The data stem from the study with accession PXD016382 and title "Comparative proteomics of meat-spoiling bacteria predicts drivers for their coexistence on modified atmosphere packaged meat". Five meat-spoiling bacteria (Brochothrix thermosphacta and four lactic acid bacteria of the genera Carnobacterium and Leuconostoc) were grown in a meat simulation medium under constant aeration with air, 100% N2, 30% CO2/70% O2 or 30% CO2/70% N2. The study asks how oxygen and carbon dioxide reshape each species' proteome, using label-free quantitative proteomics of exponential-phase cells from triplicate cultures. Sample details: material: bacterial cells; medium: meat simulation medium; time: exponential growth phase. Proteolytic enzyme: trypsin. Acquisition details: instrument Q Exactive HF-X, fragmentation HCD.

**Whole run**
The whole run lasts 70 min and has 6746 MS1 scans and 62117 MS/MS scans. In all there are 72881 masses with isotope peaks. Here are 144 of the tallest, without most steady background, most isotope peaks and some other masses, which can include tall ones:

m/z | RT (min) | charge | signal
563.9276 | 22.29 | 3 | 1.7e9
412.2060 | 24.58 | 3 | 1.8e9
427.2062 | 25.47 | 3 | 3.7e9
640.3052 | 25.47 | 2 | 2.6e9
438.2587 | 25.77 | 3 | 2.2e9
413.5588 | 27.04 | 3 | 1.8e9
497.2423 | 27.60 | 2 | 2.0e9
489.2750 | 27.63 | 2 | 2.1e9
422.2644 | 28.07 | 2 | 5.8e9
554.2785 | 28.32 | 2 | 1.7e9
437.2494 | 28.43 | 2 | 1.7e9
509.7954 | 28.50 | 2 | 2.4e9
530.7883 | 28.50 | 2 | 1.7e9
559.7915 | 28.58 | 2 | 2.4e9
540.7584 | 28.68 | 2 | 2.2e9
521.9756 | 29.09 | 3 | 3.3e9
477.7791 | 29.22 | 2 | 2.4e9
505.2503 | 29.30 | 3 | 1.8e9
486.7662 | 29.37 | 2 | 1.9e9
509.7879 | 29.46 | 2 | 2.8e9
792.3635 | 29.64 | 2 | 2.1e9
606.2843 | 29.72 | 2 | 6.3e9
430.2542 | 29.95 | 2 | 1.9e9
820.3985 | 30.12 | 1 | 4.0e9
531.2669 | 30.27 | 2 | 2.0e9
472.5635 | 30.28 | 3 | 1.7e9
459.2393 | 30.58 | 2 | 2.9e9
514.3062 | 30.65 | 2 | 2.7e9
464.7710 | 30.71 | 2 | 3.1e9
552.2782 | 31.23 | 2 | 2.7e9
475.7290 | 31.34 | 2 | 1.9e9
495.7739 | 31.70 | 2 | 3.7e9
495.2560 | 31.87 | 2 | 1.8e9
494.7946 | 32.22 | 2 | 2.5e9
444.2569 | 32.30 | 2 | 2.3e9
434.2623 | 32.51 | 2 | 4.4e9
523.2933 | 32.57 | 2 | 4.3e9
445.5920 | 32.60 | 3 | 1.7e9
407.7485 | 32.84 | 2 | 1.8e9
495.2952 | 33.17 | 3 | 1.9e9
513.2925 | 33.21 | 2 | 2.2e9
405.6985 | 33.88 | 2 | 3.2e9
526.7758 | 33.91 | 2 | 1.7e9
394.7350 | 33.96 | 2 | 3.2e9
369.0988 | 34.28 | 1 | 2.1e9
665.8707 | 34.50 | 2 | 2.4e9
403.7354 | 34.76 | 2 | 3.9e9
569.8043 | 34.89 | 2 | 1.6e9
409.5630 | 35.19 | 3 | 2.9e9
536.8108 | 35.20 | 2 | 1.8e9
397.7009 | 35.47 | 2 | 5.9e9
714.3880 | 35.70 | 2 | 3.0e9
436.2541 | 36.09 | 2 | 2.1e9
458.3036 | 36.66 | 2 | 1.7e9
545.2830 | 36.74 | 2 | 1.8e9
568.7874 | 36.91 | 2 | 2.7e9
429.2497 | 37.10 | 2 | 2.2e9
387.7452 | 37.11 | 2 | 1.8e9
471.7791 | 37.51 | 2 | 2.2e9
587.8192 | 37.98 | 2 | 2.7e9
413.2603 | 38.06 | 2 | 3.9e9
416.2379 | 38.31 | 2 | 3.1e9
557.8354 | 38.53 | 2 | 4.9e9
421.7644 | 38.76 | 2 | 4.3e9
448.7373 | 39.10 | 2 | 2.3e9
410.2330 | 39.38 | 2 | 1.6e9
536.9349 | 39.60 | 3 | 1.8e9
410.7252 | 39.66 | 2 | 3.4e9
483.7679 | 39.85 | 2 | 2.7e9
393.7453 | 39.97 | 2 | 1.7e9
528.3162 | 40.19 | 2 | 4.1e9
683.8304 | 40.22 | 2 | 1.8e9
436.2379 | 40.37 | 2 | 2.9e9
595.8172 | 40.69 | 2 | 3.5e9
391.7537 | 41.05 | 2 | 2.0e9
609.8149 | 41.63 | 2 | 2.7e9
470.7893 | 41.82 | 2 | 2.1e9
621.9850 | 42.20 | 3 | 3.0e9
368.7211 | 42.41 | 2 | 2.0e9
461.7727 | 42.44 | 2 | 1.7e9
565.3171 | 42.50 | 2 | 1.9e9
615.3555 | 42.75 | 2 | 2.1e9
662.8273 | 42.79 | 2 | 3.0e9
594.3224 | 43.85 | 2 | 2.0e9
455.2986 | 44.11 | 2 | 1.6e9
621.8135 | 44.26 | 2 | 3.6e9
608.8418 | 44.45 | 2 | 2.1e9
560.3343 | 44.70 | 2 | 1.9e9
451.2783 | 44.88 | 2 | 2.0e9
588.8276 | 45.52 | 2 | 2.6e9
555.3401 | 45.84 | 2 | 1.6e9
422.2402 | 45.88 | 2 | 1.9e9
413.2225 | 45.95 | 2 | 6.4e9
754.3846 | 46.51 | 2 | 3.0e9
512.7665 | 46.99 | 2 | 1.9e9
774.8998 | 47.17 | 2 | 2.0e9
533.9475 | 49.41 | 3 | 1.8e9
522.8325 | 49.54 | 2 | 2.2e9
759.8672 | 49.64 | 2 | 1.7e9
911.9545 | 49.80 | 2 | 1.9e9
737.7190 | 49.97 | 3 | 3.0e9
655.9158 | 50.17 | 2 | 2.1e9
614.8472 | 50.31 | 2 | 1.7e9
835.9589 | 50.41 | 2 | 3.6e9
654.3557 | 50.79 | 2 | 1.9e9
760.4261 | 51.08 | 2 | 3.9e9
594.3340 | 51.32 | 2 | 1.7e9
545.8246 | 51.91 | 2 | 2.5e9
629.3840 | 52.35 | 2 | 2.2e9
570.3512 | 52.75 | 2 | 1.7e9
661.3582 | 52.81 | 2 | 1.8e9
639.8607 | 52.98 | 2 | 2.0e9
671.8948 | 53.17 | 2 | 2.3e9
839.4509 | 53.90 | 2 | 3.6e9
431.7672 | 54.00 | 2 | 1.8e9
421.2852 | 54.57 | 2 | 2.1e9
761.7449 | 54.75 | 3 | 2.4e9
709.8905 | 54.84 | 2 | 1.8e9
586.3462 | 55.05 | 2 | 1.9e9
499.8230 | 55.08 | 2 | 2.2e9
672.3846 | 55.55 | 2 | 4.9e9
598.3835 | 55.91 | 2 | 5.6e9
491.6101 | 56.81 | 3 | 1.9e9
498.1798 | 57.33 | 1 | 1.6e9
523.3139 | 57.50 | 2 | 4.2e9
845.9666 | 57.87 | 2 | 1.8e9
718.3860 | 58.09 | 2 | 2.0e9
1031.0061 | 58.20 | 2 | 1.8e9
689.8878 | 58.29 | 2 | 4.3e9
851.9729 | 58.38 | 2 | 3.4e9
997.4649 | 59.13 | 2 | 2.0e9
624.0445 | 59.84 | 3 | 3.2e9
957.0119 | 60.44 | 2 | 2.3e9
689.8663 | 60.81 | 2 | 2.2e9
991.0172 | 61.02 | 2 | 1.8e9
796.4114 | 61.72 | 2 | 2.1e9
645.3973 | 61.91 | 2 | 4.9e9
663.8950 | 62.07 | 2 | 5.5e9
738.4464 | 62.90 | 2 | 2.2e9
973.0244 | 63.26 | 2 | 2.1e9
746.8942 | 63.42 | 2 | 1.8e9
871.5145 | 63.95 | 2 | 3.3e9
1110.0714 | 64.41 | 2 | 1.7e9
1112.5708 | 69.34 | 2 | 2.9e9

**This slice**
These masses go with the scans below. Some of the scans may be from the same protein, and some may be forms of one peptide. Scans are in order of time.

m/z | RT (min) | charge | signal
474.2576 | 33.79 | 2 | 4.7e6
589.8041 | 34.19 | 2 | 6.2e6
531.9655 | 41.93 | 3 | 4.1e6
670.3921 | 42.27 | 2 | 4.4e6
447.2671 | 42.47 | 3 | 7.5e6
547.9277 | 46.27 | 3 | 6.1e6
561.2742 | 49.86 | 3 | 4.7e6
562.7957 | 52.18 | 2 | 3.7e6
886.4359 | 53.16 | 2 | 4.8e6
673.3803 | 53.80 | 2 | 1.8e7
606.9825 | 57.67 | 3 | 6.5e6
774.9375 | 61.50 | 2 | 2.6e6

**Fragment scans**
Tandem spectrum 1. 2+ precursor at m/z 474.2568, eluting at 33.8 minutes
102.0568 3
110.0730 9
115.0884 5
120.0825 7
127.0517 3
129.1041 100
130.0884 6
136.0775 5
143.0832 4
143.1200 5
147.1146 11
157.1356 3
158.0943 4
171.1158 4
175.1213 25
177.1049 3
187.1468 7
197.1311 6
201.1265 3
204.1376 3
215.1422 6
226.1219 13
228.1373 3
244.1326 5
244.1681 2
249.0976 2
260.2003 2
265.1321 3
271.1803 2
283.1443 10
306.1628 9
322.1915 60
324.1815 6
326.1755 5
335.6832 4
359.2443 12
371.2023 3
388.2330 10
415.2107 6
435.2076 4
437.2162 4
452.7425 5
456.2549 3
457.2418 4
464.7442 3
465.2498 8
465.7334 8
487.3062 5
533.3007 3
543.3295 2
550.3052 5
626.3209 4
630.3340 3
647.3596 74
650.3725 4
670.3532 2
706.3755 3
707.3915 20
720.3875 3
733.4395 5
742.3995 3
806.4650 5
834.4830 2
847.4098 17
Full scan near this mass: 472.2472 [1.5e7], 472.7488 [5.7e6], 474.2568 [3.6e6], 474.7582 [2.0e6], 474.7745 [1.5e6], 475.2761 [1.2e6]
Interpretation: GDKPLDFR 0.99
Peak annotations: 120.0825 is imm(F), 158.0943 is y1-NH3, 175.1213 is y1, 283.1443 is b3-H2O, 322.1915 is y2, 324.1815 is y5++, 326.1755 is internal-PLD, 388.2330 is y6++, 437.2162 is y3, 465.2498 is parent-H2O++, 550.3052 is y4, 626.3209 is b6, 630.3340 is y5-NH3, 647.3596 is y5
Looks chimeric with: AAVGYVVNR/2 at m/z 474.77, with 143.0832 is b2, 487.3062 is y4, 650.3725 is y5, 707.3915 is y6, 806.4650 is y7

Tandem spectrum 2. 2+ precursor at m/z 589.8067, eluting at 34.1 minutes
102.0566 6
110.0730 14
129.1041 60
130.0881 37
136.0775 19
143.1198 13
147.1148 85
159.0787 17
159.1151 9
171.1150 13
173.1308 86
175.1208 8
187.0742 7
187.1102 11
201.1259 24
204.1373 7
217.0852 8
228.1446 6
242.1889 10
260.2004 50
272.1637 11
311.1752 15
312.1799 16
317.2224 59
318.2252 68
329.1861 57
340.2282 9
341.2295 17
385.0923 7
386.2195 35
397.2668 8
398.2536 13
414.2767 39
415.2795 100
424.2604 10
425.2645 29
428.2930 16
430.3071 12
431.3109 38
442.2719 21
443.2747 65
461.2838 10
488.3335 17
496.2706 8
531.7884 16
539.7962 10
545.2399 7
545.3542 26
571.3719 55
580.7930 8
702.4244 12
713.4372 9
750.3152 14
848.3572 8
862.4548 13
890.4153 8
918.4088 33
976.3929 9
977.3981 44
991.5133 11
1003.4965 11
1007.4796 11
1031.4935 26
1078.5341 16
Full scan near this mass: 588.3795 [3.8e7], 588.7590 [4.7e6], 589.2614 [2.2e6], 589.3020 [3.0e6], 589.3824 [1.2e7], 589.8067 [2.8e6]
Interpretation: VSEC[Carbamidomethyl]SNIQIK as its M+1 isotope 0.50; or VSEC[Carbamidomethyl]SNIQLK as its M+1 isotope 0.50
Mass alone cannot separate the I and L versions.
Peak annotations (best match): 102.0566 is imm(E), 129.1041 is y1-H2O, 130.0881 is y1-NH3, 147.1148 is y1, 159.1151 is a2, 187.1102 is b2, 242.1889 is y2-H2O, 260.2004 is y2, 580.7930 is parent-NH3++, 702.4244 is y6, 862.4548 is y7, 890.4153 is a8, 918.4088 is b8, 1003.4965 is a9, 1031.4935 is b9, 1078.5341 is y9

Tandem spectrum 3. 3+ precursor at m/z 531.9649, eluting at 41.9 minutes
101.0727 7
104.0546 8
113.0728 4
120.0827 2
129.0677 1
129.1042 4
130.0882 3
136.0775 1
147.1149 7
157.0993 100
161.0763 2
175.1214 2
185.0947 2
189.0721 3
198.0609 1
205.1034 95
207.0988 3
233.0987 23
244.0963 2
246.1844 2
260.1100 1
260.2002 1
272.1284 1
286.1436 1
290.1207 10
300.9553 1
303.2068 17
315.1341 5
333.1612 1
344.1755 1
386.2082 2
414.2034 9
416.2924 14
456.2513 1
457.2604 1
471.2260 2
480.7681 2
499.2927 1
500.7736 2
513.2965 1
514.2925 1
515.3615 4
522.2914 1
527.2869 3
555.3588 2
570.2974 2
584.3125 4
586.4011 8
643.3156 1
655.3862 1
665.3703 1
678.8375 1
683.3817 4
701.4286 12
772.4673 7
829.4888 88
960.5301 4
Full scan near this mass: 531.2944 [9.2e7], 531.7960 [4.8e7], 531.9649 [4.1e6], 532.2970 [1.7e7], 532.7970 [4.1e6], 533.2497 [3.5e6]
Interpretation: KAIEILSNEGYVEK as its M+1 isotope 0.30; or VTNLTISDYGNIGVK 0.05
More than one sequence is compatible with the scan.
Peak annotations (best match): 130.0882 is y1-NH3, 136.0775 is imm(Y), 147.1149 is y1, 555.3588 is b5

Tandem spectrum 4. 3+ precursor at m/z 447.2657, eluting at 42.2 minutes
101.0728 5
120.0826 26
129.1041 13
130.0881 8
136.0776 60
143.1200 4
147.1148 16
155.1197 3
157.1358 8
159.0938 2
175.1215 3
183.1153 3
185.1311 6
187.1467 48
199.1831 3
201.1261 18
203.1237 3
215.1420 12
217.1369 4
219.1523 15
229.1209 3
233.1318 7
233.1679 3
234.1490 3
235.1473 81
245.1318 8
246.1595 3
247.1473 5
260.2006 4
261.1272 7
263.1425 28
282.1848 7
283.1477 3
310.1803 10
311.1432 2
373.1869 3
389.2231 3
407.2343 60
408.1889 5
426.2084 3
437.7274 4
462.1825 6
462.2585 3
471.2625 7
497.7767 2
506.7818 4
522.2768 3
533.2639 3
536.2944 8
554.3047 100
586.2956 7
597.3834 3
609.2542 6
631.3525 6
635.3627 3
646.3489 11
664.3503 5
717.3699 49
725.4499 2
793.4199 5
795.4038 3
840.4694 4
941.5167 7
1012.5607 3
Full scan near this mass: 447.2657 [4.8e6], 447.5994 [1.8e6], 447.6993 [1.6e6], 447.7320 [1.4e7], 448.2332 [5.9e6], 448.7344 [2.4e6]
Interpretation: TLLATDQSHLLK 0.99
Peak annotations: 101.0728 is imm(Q), 129.1041 is y1-H2O, 130.0881 is y1-NH3, 147.1148 is y1, 187.1467 is y3++, 215.1420 is b2, 260.2006 is y2, 462.2585 is y8-H2O++, 471.2625 is y8++, 497.7767 is y9-H2O++, 506.7818 is y9++, 597.3834 is y5, 840.4694 is y7, 941.5167 is y8, 1012.5607 is y9

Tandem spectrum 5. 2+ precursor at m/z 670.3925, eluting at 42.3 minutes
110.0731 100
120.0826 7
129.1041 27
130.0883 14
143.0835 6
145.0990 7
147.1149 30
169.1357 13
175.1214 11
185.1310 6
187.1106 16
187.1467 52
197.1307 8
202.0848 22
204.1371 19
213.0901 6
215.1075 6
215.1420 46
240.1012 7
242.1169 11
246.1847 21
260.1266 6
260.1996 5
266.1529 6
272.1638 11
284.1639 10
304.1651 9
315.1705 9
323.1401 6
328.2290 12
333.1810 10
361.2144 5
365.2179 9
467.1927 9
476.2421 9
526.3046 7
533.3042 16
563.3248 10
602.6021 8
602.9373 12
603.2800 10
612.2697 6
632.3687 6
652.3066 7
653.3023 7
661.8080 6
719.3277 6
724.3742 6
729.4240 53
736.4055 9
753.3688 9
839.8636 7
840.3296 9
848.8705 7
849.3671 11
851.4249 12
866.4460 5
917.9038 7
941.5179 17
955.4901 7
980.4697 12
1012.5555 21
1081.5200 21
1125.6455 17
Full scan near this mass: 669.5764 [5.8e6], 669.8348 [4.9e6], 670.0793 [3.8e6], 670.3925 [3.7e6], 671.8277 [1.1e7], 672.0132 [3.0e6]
The same neutral mass as scan 4, at another charge and at about the same time. The peaks in common include that scan's b2, y1, y2, y8 and y9.
Interpretation: TLLATDQSHLLK 0.90
Peak annotations: 110.0731 is imm(H), 129.1041 is y1-H2O, 130.0883 is y1-NH3, 147.1149 is y1, 187.1467 is a2, 197.1307 is b2-H2O, 215.1420 is b2, 260.1996 is y2, 328.2290 is b3, 563.3248 is y10++, 941.5179 is y8, 1012.5555 is y9, 1125.6455 is y10

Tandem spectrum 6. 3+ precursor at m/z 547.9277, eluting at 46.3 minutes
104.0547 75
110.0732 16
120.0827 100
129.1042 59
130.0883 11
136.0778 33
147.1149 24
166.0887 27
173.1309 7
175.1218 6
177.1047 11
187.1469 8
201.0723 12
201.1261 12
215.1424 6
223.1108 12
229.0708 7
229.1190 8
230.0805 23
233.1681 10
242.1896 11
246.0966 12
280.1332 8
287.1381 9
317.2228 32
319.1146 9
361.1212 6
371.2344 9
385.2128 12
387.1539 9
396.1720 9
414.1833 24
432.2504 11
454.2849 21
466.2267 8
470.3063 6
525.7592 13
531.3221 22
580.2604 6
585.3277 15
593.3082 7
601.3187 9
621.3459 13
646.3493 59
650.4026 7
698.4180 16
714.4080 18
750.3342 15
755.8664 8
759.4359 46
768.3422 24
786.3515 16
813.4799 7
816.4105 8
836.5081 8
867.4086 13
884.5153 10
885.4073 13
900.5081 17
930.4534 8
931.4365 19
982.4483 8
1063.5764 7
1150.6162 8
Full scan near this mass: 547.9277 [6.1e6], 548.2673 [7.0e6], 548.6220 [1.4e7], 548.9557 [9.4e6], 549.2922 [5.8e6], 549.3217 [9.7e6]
Interpretation: MNN[Deamidated]MSYSVLM[Oxidation]HGLK 0.90; or MN[Deamidated]NMSYSVLM[Oxidation]HGLK 0.05
These differ only in where the modification sits.
Peak annotations (best match): 104.0547 is imm(M), 110.0732 is imm(H), 129.1042 is y1-H2O, 130.0883 is y1-NH3, 136.0778 is imm(Y), 147.1149 is y1, 229.0708 is b2-NH3, 242.1896 is y2-H2O, 246.0966 is b2, 317.2228 is y3, 361.1212 is b3, 454.2849 is y4, 601.3187 is y5, 714.4080 is y6, 755.8664 is y13++, 813.4799 is y7, 836.5081 is y8-CH4SO, 900.5081 is y8, 1063.5764 is y9, 1150.6162 is y10

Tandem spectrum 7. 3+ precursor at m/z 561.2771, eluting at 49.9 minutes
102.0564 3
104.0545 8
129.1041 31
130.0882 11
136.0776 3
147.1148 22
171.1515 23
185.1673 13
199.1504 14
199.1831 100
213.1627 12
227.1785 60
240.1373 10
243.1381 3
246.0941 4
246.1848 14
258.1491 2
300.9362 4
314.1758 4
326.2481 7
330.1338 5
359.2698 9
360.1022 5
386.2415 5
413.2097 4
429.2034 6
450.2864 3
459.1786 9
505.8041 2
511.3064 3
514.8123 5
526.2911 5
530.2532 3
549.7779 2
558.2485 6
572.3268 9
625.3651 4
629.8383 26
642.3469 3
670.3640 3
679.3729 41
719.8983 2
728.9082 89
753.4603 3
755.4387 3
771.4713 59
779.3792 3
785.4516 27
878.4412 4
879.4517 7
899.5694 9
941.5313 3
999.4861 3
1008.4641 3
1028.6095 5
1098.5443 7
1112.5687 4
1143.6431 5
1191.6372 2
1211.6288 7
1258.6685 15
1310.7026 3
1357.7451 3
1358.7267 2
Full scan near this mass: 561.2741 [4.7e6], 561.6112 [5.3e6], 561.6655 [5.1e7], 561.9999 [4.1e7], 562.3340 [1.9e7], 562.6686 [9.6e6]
Interpretation: MNNMSYSVLMH[Carbamidomethyl]GLK 0.35
Peak annotations: 104.0545 is imm(M), 129.1041 is y1-H2O, 130.0882 is y1-NH3, 136.0776 is imm(Y), 147.1148 is y1, 246.0941 is b2, 511.3064 is y4, 642.3469 is y5, 755.4387 is y6, 941.5313 is y8, 1191.6372 is y10

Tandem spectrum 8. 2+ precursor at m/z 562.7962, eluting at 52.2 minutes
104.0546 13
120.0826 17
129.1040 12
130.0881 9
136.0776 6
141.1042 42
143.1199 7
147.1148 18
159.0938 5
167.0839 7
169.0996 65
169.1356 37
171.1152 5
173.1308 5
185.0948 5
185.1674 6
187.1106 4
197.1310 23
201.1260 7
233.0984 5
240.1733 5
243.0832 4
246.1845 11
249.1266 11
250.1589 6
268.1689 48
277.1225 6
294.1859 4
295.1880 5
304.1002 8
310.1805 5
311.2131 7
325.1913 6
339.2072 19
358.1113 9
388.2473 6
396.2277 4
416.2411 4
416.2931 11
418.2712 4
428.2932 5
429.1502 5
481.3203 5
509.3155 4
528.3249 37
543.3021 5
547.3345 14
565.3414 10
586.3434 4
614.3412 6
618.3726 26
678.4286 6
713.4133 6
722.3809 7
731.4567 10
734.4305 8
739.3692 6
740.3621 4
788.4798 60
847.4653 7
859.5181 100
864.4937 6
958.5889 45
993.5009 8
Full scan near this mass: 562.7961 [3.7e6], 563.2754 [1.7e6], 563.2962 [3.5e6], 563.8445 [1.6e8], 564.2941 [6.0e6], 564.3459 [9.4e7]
Interpretation: EMDALFTAVK 0.99
Peak annotations: 104.0546 is imm(M), 120.0826 is imm(F), 129.1040 is y1-H2O, 130.0881 is y1-NH3, 147.1148 is y1, 233.0984 is a2, 243.0832 is b2-H2O, 246.1845 is y2, 358.1113 is b3-H2O, 418.2712 is y4, 429.1502 is b4-H2O, 547.3345 is y5-H2O, 565.3414 is y5, 678.4286 is y6, 731.4567 is y7-H2O, 847.4653 is y8-NH3, 864.4937 is y8

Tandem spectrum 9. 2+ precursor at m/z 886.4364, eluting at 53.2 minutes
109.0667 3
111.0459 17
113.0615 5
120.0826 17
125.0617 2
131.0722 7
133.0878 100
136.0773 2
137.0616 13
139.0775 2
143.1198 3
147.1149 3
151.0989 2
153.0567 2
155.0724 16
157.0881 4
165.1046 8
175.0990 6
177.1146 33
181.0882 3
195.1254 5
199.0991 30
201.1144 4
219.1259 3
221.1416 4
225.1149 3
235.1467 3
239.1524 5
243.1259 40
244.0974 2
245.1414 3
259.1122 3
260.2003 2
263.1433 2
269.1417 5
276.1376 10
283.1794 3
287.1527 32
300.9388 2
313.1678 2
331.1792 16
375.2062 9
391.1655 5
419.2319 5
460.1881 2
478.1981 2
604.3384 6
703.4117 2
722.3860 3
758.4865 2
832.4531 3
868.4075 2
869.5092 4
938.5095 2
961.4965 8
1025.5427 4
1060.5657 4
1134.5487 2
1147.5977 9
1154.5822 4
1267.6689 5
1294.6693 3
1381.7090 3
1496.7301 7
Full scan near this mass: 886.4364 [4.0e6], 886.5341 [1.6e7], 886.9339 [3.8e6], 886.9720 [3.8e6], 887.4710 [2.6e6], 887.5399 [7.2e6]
Interpretation: FQDSFSVEEVSQEIK 0.99
Peak annotations: 120.0826 is imm(F), 147.1149 is y1, 259.1122 is b2-NH3, 260.2003 is y2, 276.1376 is b2, 391.1655 is b3, 460.1881 is b4-H2O, 478.1981 is b4, 604.3384 is y5, 703.4117 is y6, 832.4531 is y7, 961.4965 is y8, 1060.5657 is y9, 1147.5977 is y10, 1294.6693 is y11, 1381.7090 is y12, 1496.7301 is y13
Looks chimeric with: VYSGVLESGSYVLNASK/2 at m/z 886.97, with 263.1433 is b2, 419.2319 is y4, 938.5095 is y9, 1025.5427 is y10, 1154.5822 is y11, 1267.6689 is y12

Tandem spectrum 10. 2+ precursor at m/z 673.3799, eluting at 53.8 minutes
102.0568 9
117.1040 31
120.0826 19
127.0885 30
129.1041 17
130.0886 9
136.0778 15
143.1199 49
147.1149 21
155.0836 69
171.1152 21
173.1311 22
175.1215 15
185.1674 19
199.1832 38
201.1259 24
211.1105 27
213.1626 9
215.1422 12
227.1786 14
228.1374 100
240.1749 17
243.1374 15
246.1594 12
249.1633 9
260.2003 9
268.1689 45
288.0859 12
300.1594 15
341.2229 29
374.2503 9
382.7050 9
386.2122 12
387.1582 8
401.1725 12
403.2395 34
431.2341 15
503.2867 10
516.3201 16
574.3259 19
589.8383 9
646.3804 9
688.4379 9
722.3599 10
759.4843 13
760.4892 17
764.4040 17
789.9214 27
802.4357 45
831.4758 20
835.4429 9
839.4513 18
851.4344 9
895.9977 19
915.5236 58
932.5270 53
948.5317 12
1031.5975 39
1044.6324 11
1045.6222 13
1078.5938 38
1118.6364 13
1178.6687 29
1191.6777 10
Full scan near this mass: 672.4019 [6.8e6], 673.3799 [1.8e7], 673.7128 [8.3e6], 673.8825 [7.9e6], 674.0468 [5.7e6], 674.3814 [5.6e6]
Interpretation: GPLYIEVAENIK 0.99
Peak annotations: 102.0568 is imm(E), 127.0885 is a2, 129.1041 is y1-H2O, 130.0886 is y1-NH3, 136.0778 is imm(Y), 147.1149 is y1, 155.0836 is b2, 240.1749 is a3, 260.2003 is y2, 268.1689 is b3, 403.2395 is a4, 431.2341 is b4, 503.2867 is y4, 574.3259 is y5, 802.4357 is y7, 915.5236 is y8, 1078.5938 is y9, 1191.6777 is y10
Looks chimeric with: IEGVLLTM[Oxidation]LDAR/2 at m/z 673.88, with 175.1215 is y1, 243.1374 is b2, 246.1594 is y2, 300.1594 is b3, 722.3599 is y6, 835.4429 is y7, 948.5317 is y8

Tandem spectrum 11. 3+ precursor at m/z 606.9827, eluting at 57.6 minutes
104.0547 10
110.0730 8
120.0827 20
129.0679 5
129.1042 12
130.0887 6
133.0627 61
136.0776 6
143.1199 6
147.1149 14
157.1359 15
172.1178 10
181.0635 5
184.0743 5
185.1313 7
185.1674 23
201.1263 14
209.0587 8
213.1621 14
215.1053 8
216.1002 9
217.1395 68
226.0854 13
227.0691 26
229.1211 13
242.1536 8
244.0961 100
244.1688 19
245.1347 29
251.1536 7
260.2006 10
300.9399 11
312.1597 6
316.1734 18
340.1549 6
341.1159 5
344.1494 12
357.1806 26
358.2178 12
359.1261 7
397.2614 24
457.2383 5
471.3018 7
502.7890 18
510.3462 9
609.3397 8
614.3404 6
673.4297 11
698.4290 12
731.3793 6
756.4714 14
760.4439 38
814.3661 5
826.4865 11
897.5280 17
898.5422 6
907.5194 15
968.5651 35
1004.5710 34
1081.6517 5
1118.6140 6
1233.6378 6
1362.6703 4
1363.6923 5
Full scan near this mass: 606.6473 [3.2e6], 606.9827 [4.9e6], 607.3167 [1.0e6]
Interpretation: DQLVEDNPFSYIHLK as its M+1 isotope 0.99
Peak annotations: 110.0730 is imm(H), 120.0827 is imm(F), 129.1042 is y1-H2O, 130.0887 is y1-NH3, 136.0776 is imm(Y), 147.1149 is y1, 185.1674 is internal-LV-CO, 201.1263 is internal-VE-CO, 213.1621 is internal-LV, 216.1002 is a2, 226.0854 is b2-H2O, 227.0691 is b2-NH3, 229.1211 is internal-VE, 242.1536 is internal-QL, 244.0961 is b2, 251.1536 is internal-IH, 260.2006 is y2, 340.1549 is b3-NH3, 341.1159 is internal-EDN-H2O, 344.1494 is internal-VED, 357.1806 is b3, 359.1261 is internal-EDN, 397.2614 is y3, 457.2383 is internal-LVED, 502.7890 is y8++, 510.3462 is y4, 731.3793 is y12++, 760.4439 is y6, 814.3661 is b7, 907.5194 is y7, 1004.5710 is y8, 1118.6140 is y9, 1233.6378 is y10

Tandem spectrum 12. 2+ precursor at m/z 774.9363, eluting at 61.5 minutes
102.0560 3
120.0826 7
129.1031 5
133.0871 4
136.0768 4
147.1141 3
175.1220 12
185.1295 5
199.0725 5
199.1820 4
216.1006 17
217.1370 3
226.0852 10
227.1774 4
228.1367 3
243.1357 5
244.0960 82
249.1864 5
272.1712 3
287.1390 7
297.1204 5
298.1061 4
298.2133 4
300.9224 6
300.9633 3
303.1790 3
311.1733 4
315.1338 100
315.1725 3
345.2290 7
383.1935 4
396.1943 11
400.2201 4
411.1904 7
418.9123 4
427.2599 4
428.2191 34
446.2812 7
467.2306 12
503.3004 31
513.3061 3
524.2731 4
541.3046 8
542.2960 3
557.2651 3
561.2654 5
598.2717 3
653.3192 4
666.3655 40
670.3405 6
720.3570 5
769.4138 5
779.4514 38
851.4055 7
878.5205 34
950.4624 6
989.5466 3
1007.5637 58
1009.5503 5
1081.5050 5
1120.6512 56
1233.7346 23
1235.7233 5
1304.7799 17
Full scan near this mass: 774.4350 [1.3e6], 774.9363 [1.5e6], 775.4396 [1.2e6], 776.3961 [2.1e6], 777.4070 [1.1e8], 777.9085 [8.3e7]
Interpretation: NEALLEVLYGTGIR as its M+1 isotope 0.99
Peak annotations: 102.0560 is imm(E), 136.0768 is imm(Y), 175.1220 is y1, 185.1295 is internal-AL, 199.1820 is internal-LL-CO, 216.1006 is a2, 226.0852 is b2-H2O, 227.1774 is internal-LL, 243.1357 is internal-LE, 244.0960 is b2, 287.1390 is a3, 297.1204 is b3-H2O, 298.1061 is b3-NH3, 315.1338 is b3, 345.2290 is y3, 411.1904 is b4-NH3, 427.2599 is internal-EALL, 428.2191 is b4, 446.2812 is y4, 503.3004 is y5, 513.3061 is a5, 524.2731 is b5-NH3, 541.3046 is b5, 653.3192 is b6-NH3, 666.3655 is y6, 769.4138 is b7, 779.4514 is y7, 878.5205 is y8, 989.5466 is y9-H2O, 1007.5637 is y9, 1120.6512 is y10, 1233.7346 is y11, 1304.7799 is y12

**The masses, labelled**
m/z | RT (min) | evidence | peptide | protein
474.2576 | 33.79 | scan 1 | GDKPLDFR | xerC
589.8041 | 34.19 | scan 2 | VSEC[Carbamidomethyl]SNIQIK as its M+1 isotope (I or L uncertain) | xerC
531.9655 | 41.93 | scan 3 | KAIEILSNEGYVEK as its M+1 isotope (only a guess) | GntR family transcriptional regulator (A0A2R7ZV41), if the peptide is right
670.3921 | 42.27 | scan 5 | TLLATDQSHLLK | GntR family transcriptional regulator (A0A2R7ZV41)
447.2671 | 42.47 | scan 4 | TLLATDQSHLLK | GntR family transcriptional regulator (A0A2R7ZV41)
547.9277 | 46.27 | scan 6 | MNN[Deamidated]MSYSVLM[Oxidation]HGLK (site uncertain) | rplT
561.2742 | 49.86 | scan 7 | MNNMSYSVLMH[Carbamidomethyl]GLK (only a guess) | rplT, if the peptide is right
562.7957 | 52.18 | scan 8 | EMDALFTAVK | xerC
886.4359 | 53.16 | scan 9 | FQDSFSVEEVSQEIK | GntR family transcriptional regulator (A0A2R7ZV41)
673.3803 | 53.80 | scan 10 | GPLYIEVAENIK | GntR family transcriptional regulator (A0A2R7ZV41)
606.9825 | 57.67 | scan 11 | DQLVEDNPFSYIHLK as its M+1 isotope | xerC
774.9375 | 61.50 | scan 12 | NEALLEVLYGTGIR as its M+1 isotope | xerC

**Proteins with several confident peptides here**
- Scans 1, 2, 8, 11 and 12: 5 peptides of Tyrosine recombinase XerC (xerC, A0A5F0MRT4). These scans cover residues 89-103 and 117-158 of its 299 residues.
- Scans 4, 5, 9 and 10: 3 peptides of GntR family transcriptional regulator (CKN69_04230, A0A2R7ZV41). These scans cover residues 5-16 and 175-201 of its 234 residues. Scan 3 may belong here too.